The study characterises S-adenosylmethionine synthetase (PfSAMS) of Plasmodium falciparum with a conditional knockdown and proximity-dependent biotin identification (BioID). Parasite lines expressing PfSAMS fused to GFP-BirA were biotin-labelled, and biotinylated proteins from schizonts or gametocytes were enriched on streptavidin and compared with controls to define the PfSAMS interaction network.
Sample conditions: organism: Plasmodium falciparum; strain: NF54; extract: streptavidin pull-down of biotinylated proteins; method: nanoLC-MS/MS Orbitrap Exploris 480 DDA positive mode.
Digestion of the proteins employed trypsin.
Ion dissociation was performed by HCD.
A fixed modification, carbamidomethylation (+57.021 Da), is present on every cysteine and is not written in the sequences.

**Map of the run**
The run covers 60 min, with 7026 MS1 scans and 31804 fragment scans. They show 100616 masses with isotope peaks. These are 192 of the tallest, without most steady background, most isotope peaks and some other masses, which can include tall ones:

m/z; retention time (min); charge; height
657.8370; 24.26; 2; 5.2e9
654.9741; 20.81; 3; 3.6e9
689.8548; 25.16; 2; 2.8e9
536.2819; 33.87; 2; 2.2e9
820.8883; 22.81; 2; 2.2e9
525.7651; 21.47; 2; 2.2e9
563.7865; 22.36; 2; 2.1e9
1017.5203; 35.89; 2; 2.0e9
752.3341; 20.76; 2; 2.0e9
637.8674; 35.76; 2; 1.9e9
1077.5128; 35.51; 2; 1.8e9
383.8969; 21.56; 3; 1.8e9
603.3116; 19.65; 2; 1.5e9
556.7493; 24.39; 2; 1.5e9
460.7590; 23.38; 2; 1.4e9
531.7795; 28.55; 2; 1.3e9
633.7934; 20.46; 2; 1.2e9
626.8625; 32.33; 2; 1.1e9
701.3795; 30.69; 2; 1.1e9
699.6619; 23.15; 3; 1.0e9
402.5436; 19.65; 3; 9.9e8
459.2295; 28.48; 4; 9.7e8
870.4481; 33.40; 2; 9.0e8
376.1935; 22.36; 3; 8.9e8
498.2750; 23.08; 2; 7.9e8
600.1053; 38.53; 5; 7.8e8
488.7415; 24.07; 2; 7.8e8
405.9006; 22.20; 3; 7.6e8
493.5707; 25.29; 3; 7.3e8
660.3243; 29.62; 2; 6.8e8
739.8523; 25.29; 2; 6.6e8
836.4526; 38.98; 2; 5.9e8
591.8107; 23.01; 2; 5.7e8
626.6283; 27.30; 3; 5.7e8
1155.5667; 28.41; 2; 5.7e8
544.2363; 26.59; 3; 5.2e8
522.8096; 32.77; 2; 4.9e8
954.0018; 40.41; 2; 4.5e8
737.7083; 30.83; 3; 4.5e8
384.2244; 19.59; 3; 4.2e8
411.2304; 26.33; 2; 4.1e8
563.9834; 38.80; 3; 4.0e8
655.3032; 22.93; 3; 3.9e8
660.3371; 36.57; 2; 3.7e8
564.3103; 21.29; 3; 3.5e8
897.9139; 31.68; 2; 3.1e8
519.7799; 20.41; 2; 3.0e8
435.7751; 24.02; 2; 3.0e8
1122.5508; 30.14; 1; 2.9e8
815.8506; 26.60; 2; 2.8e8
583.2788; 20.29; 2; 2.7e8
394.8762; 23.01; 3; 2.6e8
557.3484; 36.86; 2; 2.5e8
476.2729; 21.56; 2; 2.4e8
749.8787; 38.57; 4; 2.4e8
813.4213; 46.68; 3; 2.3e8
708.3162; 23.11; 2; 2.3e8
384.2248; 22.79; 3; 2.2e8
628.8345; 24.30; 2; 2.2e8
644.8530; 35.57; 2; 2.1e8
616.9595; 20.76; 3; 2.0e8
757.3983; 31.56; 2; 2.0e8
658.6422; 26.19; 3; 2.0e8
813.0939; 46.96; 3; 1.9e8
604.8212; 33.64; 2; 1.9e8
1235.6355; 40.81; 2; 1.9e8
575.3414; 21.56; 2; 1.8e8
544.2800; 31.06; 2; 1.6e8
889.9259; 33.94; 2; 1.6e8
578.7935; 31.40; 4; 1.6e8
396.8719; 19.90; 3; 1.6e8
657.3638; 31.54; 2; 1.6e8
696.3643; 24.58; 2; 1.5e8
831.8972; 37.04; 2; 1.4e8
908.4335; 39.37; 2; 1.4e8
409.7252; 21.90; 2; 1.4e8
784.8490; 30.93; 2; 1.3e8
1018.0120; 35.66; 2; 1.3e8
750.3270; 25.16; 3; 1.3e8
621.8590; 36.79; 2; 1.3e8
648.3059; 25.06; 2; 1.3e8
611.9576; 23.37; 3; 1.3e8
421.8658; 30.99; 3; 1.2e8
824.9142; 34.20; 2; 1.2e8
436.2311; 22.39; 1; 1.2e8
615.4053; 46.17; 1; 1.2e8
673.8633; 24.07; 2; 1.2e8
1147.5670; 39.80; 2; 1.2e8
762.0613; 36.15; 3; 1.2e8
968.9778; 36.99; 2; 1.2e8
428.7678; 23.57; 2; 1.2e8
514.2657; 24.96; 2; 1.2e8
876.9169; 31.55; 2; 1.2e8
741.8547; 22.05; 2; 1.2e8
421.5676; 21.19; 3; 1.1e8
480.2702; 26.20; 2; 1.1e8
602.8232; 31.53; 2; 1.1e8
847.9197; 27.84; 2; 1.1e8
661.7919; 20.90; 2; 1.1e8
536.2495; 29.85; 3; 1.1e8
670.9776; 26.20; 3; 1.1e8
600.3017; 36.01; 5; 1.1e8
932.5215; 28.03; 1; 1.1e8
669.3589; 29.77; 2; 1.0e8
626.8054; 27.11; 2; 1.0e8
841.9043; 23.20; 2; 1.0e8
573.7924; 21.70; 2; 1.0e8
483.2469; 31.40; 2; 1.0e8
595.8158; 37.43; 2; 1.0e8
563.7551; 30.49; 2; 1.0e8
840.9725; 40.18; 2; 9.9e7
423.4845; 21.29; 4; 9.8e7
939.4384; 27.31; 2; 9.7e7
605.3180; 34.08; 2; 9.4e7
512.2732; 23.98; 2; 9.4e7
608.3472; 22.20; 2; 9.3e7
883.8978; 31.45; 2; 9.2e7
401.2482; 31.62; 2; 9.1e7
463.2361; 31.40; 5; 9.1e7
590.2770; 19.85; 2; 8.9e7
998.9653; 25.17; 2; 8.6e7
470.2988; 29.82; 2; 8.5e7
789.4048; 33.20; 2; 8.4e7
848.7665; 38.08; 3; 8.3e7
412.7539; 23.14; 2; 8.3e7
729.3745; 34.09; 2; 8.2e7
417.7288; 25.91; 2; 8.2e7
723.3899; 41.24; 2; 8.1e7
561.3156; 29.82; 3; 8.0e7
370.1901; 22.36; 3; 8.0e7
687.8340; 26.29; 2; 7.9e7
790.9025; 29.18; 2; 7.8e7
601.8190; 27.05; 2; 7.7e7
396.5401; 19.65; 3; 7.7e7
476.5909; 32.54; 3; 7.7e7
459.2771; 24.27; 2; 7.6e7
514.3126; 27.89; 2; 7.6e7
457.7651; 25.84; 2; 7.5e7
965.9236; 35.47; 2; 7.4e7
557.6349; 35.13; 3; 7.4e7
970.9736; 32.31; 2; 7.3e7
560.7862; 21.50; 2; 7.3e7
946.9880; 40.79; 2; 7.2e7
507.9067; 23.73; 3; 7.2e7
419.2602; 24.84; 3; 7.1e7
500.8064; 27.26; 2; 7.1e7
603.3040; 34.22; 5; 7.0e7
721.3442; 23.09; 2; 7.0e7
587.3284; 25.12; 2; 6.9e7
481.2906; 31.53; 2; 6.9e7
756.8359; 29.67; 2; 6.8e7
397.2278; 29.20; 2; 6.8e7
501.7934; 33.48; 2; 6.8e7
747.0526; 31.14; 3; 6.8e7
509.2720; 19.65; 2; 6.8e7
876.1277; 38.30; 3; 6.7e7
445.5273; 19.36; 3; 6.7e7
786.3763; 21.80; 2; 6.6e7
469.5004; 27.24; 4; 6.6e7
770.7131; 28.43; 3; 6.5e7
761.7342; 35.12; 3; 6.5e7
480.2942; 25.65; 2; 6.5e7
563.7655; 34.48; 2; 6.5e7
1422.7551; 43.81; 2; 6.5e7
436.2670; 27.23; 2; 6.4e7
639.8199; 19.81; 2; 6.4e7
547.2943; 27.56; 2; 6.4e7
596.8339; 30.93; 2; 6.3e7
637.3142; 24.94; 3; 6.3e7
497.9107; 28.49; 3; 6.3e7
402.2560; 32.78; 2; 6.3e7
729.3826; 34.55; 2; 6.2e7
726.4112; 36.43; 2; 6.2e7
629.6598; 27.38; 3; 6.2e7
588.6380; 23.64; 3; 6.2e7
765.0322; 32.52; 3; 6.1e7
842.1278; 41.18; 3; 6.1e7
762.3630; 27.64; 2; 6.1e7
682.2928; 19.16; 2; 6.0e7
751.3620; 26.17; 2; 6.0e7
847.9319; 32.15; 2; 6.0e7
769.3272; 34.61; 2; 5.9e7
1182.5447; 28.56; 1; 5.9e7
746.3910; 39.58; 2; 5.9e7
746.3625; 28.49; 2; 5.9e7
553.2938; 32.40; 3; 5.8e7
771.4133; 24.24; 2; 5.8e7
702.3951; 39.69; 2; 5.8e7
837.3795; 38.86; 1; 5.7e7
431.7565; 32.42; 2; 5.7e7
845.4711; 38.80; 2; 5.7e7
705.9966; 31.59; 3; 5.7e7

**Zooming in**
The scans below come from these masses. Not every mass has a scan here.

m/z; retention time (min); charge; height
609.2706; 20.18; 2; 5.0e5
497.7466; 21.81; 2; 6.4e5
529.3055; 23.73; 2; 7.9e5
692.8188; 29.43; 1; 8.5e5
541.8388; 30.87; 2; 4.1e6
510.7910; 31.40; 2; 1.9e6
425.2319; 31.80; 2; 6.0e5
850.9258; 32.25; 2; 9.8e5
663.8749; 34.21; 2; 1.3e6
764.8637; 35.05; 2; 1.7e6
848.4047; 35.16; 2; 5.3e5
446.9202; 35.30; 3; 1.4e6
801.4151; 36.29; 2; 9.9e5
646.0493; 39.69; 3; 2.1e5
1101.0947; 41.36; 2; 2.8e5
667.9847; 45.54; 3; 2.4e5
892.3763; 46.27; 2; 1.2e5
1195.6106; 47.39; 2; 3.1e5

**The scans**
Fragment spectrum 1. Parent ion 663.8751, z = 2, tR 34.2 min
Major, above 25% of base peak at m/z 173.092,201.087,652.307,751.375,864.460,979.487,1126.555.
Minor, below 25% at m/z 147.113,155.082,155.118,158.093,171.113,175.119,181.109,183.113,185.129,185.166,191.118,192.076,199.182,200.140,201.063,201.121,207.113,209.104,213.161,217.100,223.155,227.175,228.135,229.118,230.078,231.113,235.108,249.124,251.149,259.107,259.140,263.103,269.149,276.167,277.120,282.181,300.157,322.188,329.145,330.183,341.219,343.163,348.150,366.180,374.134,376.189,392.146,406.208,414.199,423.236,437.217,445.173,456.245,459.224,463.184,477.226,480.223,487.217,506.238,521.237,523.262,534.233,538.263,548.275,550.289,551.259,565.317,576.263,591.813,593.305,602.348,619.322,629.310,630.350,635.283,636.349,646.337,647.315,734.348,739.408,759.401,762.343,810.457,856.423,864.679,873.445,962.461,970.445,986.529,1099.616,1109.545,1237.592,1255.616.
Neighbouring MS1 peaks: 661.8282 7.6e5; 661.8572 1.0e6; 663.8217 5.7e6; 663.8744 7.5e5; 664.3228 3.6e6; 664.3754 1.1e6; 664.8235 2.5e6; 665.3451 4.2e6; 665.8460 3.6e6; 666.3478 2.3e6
Peak labels:
- 175.12: y1 +R
- 759.40: y6
- 873.45: y7 +N
- 986.53: y8 +I
- 1099.62: y9 +L
- 228.14: b2 +NL
- 341.22: b3 +L
- 158.09: y1-NH3
- 856.42: y7-NH3
- 200.14: a2
Likeliest peptide: NLLINENLLDR
Confidence in the match: 0.90

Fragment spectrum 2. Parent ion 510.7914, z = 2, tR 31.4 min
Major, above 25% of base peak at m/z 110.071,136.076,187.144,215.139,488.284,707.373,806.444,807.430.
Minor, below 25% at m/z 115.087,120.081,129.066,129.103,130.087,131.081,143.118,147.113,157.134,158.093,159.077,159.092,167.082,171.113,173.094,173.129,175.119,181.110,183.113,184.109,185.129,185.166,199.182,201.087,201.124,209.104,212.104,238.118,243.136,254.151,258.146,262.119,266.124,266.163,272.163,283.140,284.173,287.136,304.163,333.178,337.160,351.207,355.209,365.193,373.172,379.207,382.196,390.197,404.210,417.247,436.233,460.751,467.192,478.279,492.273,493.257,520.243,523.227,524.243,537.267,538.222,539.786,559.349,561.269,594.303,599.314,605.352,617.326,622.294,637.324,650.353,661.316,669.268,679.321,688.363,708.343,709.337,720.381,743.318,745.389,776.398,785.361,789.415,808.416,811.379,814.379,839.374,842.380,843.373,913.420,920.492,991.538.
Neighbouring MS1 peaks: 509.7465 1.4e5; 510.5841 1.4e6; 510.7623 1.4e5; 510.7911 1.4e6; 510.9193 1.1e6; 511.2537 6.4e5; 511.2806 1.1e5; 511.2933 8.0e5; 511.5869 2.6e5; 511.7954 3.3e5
Peak labels:
- 147.11: y1 +K
- 390.20: y3 +NE
- 537.27: y4 +F
- 650.35: y5 +L
- 707.37: y6 +G
- 806.44: y7 +V
- 215.14: b2 +TL
- 129.10: y1-H2O
- 130.09: y1-NH3
- 258.15: y2-H2O
- 373.17: y3-NH3
- 520.24: y4-NH3
- 789.42: y7-NH3
- 187.14: a2
- 120.08: F immonium
Likeliest peptide: TLVGLFNEK
Confidence in the match: 0.99

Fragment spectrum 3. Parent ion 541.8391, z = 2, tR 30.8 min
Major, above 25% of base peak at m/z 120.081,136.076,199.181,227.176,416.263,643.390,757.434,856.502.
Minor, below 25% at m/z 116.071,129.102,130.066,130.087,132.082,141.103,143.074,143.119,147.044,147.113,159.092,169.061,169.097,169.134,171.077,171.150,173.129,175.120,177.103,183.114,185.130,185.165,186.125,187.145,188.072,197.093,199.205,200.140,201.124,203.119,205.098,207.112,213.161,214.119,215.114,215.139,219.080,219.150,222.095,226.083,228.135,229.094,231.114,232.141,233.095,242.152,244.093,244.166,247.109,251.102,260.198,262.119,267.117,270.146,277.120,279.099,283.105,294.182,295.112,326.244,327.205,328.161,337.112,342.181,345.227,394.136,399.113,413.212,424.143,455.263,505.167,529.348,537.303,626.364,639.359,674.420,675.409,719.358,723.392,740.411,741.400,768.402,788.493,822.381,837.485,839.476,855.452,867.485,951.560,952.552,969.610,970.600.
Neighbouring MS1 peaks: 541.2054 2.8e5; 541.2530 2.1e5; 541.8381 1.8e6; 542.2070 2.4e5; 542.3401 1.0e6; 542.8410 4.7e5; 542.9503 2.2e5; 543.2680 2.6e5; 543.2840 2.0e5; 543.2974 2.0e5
Peak labels:
- 175.12: y1 +R
- 232.14: y2 +G
- 345.23: y3 +I
- 416.26: y4 +A
- 529.35: y5 +L
- 643.39: y6 +N
- 757.43: y7 +N
- 856.50: y8 +V
- 227.18: b2 +LL
- 326.24: b3 +V
- 215.11: y2-NH3
- 626.36: y6-NH3
- 740.41: y7-NH3
- 839.48: y8-NH3
- 952.55: y9-NH3
- 537.30: b5-NH3
- 199.18: a2
- 185.13: int(LA)
- 185.17: int(LV-CO)
- 186.13: int(VN-CO)
- 200.14: int(NL-CO)
- 213.16: int(LV)
- 214.12: int(VN)
- 228.14: int(NL)
- 229.09: int(NN)
- 242.15: int(AIG)
- 327.21: int(LVN)
- 328.16: int(VNN)
- 342.18: int(NNL)
Likeliest peptide: LLVNNLAIGR
Confidence in the match: 0.99

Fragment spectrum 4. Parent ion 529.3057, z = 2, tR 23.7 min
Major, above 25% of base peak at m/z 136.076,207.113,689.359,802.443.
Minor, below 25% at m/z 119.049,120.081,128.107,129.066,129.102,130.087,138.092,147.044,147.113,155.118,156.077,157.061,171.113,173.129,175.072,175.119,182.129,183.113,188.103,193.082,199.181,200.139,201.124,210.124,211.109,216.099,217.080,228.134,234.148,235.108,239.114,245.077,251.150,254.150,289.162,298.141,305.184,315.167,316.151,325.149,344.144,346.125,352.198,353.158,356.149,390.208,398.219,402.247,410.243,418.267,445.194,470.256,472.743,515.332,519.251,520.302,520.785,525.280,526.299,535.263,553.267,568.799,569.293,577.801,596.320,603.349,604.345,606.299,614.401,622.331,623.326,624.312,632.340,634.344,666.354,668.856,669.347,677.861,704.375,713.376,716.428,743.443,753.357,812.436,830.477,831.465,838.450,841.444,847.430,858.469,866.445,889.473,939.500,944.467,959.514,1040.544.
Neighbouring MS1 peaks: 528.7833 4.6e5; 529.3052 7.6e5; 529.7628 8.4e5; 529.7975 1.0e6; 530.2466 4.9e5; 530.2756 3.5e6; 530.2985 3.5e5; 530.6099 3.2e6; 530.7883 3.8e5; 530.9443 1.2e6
Peak labels:
- 147.11: y1 +K
- 234.15: y2 +S
- 305.18: y3 +A
- 418.27: y4 +L
- 603.35: y6 +NA
- 716.43: y7 +I
- 830.48: y8 +N
- 228.13: b2 +QV
- 129.10: y1-H2O
- 130.09: y1-NH3
- 210.12: b2-H2O
- 211.11: b2-NH3
- 325.15: b3-NH3
- 622.33: b6-H2O
- 623.33: b6-NH3
- 200.14: a2
- 520.30: parent-H2O²⁺
- 520.79: parent-NH3²⁺
Likeliest peptide: QVNINALASK
Confidence in the match: 0.90

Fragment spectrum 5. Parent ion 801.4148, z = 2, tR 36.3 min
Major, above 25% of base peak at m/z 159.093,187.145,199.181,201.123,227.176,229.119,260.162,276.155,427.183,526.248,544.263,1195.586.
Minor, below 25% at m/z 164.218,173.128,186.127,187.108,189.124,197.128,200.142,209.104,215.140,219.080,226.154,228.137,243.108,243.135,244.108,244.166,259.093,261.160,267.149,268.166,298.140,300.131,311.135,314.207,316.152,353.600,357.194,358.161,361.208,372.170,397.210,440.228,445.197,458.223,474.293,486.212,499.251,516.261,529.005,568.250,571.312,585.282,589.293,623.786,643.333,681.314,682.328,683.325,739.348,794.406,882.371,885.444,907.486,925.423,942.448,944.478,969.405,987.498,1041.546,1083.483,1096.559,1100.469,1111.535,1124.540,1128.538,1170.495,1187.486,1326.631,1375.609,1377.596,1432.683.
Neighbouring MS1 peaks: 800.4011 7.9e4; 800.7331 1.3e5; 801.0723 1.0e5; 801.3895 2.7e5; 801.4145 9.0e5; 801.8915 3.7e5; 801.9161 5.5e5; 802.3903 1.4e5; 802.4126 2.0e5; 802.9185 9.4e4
Peak labels:
- 260.16: y2 +LQ
- 361.21: y3 +T
- 474.29: y4 +I
- 229.12: b2 +VE
- 358.16: b3 +E
- 445.20: b4 +S
- 544.26: b5 +V
- 643.33: b6 +V
- 885.44: b8 +NQ
- 942.45: b9 +G
- 1128.54: b10 +W
- 243.14: y2-NH3
- 1041.55: y9-NH3
- 427.18: b4-H2O
- 526.25: b5-H2O
- 925.42: b9-NH3
- 201.12: a2
- 298.14: int(ESV-H2O)
- 300.13: int(NQG)
- 316.15: int(ESV)
- 357.19: int(GWI)
- 372.17: int(QGW)
- 486.21: int(NQGW)
- 159.09: W immonium
Likeliest peptide: VEESVVNQGWITLQ
Confidence in the match: 0.99

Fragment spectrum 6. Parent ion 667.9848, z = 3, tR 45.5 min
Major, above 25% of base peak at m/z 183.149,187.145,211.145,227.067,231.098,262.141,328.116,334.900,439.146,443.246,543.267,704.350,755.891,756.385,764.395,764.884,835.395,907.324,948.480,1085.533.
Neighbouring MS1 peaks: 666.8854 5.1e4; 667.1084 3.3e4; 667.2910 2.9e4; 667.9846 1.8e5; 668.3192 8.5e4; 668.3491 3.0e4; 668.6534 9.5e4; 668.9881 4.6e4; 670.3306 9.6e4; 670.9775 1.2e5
Peak labels:
- 262.14: y2 +DK
- 704.35: y6
- 835.40: y7 +M
- 948.48: y8 +L
- 1085.53: y9 +H
- 543.27: y9²⁺
- 764.40: y13²⁺
- 755.89: y13-NH3²⁺
- 227.07: b2-H2O
- 328.12: b3-H2O
- 231.10: int(TE)
Likeliest peptide: EDTEETLVHLMEEALDK
Confidence in the match: 0.90

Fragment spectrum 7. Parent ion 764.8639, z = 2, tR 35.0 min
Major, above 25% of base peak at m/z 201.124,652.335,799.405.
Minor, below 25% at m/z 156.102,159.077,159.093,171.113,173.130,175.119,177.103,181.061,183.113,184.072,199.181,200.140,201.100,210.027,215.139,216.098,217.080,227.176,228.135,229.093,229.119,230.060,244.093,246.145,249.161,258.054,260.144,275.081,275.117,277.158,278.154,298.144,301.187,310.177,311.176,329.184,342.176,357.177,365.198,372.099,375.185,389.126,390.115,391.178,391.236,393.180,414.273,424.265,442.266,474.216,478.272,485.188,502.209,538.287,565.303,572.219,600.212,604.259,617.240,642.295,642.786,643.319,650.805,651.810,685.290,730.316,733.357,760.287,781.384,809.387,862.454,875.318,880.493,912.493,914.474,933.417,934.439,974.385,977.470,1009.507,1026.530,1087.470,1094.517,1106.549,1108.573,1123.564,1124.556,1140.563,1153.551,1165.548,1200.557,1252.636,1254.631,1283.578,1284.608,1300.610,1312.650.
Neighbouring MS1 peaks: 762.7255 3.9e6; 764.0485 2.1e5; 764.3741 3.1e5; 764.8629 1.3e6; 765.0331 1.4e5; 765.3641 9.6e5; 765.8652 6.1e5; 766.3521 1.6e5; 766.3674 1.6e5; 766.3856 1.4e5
Peak labels:
- 278.15: y2 +MK
- 391.24: y3 +L
- 478.27: y4 +S
- 565.30: y5 +S
- 652.34: y6 +S
- 799.41: y7 +F
- 912.49: y8 +L
- 1026.53: y9 +N
- 1140.56: y10 +N
- 1300.61: y11 +C
- 650.81: y11²⁺
- 229.12: b2 +DI
- 617.24: b5 +CNN
- 730.32: b6 +L
- 260.14: y2-H2O
- 781.38: y7-H2O
- 1009.51: y9-NH3
- 1123.56: y10-NH3
- 1283.58: y11-NH3
- 642.30: y11-NH3²⁺
- 485.19: b4-H2O
- 600.21: b5-NH3
- 201.12: a2
- 200.14: int(NL-CO)
- 201.10: int(NN-CO)
- 228.14: int(NL)
- 229.09: int(NN)
- 275.08: int(CN)
- 342.18: int(NNL)
- 375.19: int(SSSL)
- 389.13: int(CNN)
- 502.21: int(ICNN)
Likeliest peptide: DICNNLFSSSLMK
Confidence in the match: 0.99

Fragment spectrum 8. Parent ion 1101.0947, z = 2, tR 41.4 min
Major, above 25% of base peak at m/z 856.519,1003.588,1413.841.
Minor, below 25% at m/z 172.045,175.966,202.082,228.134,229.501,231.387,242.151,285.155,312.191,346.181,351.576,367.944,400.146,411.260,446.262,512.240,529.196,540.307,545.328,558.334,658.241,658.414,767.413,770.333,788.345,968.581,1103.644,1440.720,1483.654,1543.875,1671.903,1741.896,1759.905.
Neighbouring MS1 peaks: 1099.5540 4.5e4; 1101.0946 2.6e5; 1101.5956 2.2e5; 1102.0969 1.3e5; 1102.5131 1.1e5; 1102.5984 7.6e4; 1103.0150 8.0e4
Peak labels:
- 446.26: y4
- 545.33: y5 +V
- 658.41: y6 +I
- 856.52: y8 +PT
- 1003.59: y9 +F
- 1413.84: y13
- 242.15: b3 +AGI
- 788.35: b8
- 770.33: b8-H2O
- 202.08: int(NS)
- 228.13: int(IN)
- 285.16: int(GIN)
- 312.19: int(PTI)
- 411.26: int(PTIV)
- 558.33: int(PTIVF)
Likeliest peptide: AGINSSEEPTIVFPTIVGIEK
Confidence in the match: 0.90

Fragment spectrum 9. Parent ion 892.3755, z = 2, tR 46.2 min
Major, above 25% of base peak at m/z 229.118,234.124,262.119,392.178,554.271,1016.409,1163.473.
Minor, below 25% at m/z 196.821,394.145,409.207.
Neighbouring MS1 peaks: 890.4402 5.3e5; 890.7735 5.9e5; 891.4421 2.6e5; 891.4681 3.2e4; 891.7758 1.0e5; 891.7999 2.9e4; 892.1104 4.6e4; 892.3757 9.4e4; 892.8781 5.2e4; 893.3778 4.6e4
Peak labels:
- 554.27: y4
- 1016.41: y8
- 1163.47: y9 +F
- 262.12: b2 +NF
- 234.12: a2
- 229.12: int(DL)
- 394.15: int(FMD)
Likeliest peptide: NFMDLFMDTDMFEK
Confidence in the match: 0.90

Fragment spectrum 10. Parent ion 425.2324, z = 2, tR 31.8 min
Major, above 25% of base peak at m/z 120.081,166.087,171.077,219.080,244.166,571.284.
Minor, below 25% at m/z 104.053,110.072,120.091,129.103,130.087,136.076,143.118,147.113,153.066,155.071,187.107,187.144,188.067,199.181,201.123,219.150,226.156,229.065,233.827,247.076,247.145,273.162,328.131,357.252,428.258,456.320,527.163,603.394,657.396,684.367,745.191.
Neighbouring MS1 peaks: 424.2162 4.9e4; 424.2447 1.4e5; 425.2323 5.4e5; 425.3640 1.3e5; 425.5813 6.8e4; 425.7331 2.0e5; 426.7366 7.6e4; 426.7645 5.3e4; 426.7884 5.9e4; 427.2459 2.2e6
Peak labels:
- 147.11: y1 +K
- 244.17: y2 +P
- 357.25: y3 +L
- 456.32: y4 +V
- 603.39: y5 +F
- 247.08: b2 +DM
- 129.10: y1-H2O
- 130.09: y1-NH3
- 226.16: y2-H2O
- 229.07: b2-H2O
- 219.08: a2
- 219.15: int(FV-CO)
- 247.15: int(FV)
- 104.05: M immonium
- 120.08: F immonium
Likeliest peptide: DMFVLPK
Confidence in the match: 0.99

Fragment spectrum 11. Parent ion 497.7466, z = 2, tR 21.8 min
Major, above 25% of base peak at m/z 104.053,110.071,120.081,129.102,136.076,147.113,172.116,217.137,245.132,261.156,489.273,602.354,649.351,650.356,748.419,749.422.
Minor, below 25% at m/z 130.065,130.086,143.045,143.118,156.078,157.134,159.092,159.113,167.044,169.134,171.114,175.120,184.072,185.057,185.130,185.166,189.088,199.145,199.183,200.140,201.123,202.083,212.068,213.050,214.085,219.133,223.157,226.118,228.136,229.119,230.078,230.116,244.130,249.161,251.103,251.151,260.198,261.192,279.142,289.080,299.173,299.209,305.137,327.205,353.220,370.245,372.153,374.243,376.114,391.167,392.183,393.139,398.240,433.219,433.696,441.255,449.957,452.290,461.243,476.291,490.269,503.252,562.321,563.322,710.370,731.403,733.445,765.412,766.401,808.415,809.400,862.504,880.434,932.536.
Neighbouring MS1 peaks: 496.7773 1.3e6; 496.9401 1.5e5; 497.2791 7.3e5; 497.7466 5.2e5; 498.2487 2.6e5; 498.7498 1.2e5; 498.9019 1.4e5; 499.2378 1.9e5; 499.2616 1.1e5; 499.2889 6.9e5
Peak labels:
- 147.11: y1 +K
- 261.16: y2 +N
- 374.24: y3 +I
- 489.27: y4 +D
- 602.35: y5 +I
- 765.41: y6 +Y
- 880.43: y7 +D
- 230.08: b2 +ND
- 393.14: b3 +Y
- 129.10: y1-H2O
- 130.09: y1-NH3
- 244.13: y2-NH3
- 212.07: b2-H2O
- 213.05: b2-NH3
- 376.11: b3-NH3
- 202.08: a2
- 392.18: int(DYI)
- 136.08: Y immonium
Likeliest peptide: NDYIDINK
Confidence in the match: 0.99

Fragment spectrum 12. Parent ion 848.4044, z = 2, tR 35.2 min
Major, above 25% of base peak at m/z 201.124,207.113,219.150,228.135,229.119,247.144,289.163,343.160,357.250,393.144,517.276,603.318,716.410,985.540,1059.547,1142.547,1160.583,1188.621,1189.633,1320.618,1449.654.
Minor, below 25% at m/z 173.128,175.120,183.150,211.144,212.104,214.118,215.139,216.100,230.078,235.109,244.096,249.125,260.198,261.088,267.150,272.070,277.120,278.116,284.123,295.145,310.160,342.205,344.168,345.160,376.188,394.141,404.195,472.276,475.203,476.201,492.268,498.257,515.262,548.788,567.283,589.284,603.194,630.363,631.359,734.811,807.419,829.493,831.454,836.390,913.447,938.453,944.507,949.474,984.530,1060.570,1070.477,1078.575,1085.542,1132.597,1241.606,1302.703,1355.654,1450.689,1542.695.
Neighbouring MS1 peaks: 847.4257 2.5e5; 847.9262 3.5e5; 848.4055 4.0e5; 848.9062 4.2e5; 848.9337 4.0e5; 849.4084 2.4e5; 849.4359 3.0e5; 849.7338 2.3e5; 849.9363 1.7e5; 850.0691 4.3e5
Peak labels:
- 260.20: y2 +IK
- 357.25: y3 +P
- 472.28: y4 +D
- 603.32: y5 +M
- 716.41: y6 +I
- 829.49: y7 +I
- 944.51: y8 +D
- 1059.55: y9 +D
- 1160.58: y10 +T
- 1320.62: y11 +C
- 1449.65: y12 +E
- 247.14: b2 +VF
- 376.19: b3 +E
- 219.15: a2
- 342.21: int(DII)
Likeliest peptide: VFECTDDIIMDPIK
Confidence in the match: 0.99

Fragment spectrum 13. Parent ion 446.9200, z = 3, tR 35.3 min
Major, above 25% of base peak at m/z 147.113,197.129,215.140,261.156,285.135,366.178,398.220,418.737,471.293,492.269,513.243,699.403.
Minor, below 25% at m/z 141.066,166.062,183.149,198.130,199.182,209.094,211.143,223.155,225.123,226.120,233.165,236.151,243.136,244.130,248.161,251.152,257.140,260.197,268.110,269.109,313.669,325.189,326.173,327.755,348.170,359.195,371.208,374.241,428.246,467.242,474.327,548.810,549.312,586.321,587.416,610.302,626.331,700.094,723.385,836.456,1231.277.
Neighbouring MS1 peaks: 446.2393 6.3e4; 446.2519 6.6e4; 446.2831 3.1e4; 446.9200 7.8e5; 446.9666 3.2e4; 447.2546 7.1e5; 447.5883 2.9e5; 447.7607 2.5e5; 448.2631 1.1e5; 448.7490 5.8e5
Peak labels:
- 147.11: y1 +K
- 261.16: y2 +N
- 374.24: y3 +L
- 471.29: y4 +P
- 236.15: y4²⁺
- 586.32: y5 +D
- 699.40: y6 +L
- 836.46: y7 +H
- 418.74: y7²⁺
- 492.27: y8²⁺ +F
- 548.81: y9²⁺ +L
- 243.14: b2 +EL
- 244.13: y2-NH3
- 225.12: b2-H2O
- 215.14: a2
- 183.15: int(PL-CO)
- 211.14: int(PL)
- 223.16: int(HL-CO)
- 251.15: int(HL)
- 257.14: int(FH-CO)
- 285.14: int(FH)
- 325.19: int(PLN)
- 326.17: int(LDP)
- 366.18: int(HLD)
- 398.22: int(LFH)
- 513.24: int(FHLD)
- 549.31: y9²⁺ M+1
Likeliest peptide: ELLFHLDPLNK
Confidence in the match: 0.99

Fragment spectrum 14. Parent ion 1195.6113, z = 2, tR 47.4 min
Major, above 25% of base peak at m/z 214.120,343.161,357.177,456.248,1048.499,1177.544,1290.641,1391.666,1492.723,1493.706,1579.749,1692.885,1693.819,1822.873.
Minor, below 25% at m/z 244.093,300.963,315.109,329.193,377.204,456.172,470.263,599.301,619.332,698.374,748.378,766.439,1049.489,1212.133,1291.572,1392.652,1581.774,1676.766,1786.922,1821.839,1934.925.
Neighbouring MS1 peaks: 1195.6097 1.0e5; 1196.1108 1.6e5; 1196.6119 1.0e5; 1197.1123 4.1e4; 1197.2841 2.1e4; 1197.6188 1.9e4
Peak labels:
- 377.20: y3 +TEK
- 619.33: y5 +EL
- 748.38: y6 +E
- 1048.50: y8 +NW
- 1177.54: y9 +E
- 1290.64: y10 +I
- 1391.67: y11 +T
- 1492.72: y12 +T
- 1579.75: y13 +S
- 214.12: b2 +VN
- 343.16: b3 +E
- 456.25: b4 +I
- 698.37: b6 +LE
- 244.09: int(NE)
- 357.18: int(NEI)
- 470.26: int(NEIL)
Likeliest peptide: VNEILELSTTIENWEELTEK
Confidence in the match: 0.99

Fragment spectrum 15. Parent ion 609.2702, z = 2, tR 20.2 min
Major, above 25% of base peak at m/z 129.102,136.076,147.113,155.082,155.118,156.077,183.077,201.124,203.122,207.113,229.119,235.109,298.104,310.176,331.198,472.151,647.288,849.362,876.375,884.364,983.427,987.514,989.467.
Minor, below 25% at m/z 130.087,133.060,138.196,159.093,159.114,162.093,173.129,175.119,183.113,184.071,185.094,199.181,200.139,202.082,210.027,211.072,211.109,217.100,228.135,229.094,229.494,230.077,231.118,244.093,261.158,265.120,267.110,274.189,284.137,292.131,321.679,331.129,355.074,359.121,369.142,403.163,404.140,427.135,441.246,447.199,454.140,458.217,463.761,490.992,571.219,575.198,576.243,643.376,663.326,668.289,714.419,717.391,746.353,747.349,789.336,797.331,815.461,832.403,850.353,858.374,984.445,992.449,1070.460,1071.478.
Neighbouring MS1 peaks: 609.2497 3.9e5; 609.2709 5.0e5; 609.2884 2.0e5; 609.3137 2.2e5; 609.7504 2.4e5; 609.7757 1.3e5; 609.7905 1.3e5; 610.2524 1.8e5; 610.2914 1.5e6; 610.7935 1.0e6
Peak labels:
- 147.11: y1 +K
- 310.18: y2 +Y
- 668.29: y5 +NED
- 797.33: y6 +E
- 884.36: y7 +S
- 983.43: y8 +V
- 1070.46: y9 +S
- 235.11: b2 +FS
- 129.10: y1-H2O
- 130.09: y1-NH3
- 217.10: b2-H2O
- 207.11: a2
- 359.12: int(NED)
- 136.08: Y immonium
Likeliest peptide: FSVSENEDYK
Confidence in the match: 0.99

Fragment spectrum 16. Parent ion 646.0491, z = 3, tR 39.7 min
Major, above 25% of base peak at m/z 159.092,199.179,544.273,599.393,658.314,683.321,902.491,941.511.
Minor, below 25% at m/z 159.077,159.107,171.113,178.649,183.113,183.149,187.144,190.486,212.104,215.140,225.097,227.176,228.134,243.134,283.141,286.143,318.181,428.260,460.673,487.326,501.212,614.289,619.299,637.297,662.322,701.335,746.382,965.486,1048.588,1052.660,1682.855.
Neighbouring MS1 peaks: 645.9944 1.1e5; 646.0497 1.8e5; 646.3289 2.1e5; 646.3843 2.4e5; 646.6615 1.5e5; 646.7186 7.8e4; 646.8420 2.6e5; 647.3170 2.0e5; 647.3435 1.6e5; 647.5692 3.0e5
Peak labels:
- 318.18: y3 +NGK
- 544.27: y5 +PE
- 658.31: y6 +N
- 941.51: y9 +GLI
- 599.39: b5
- 1052.66: b10
Likeliest peptide: KPLFIPISVGLINPENGK
Confidence in the match: 0.90

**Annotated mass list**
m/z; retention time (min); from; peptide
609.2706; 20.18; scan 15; FSVSENEDYK
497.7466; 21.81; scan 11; NDYIDINK
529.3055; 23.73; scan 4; QVNINALASK
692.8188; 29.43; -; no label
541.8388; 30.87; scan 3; LLVNNLAIGR
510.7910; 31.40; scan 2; TLVGLFNEK
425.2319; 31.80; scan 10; DMFVLPK
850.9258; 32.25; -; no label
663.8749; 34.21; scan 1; NLLINENLLDR
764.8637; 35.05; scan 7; DICNNLFSSSLMK
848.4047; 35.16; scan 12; VFECTDDIIMDPIK
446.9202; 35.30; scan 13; ELLFHLDPLNK
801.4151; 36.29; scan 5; VEESVVNQGWITLQ
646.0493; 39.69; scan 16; KPLFIPISVGLINPENGK
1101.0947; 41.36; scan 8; AGINSSEEPTIVFPTIVGIEK
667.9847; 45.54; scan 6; EDTEETLVHLMEEALDK
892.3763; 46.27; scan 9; NFMDLFMDTDMFEK
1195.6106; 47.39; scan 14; VNEILELSTTIENWEELTEK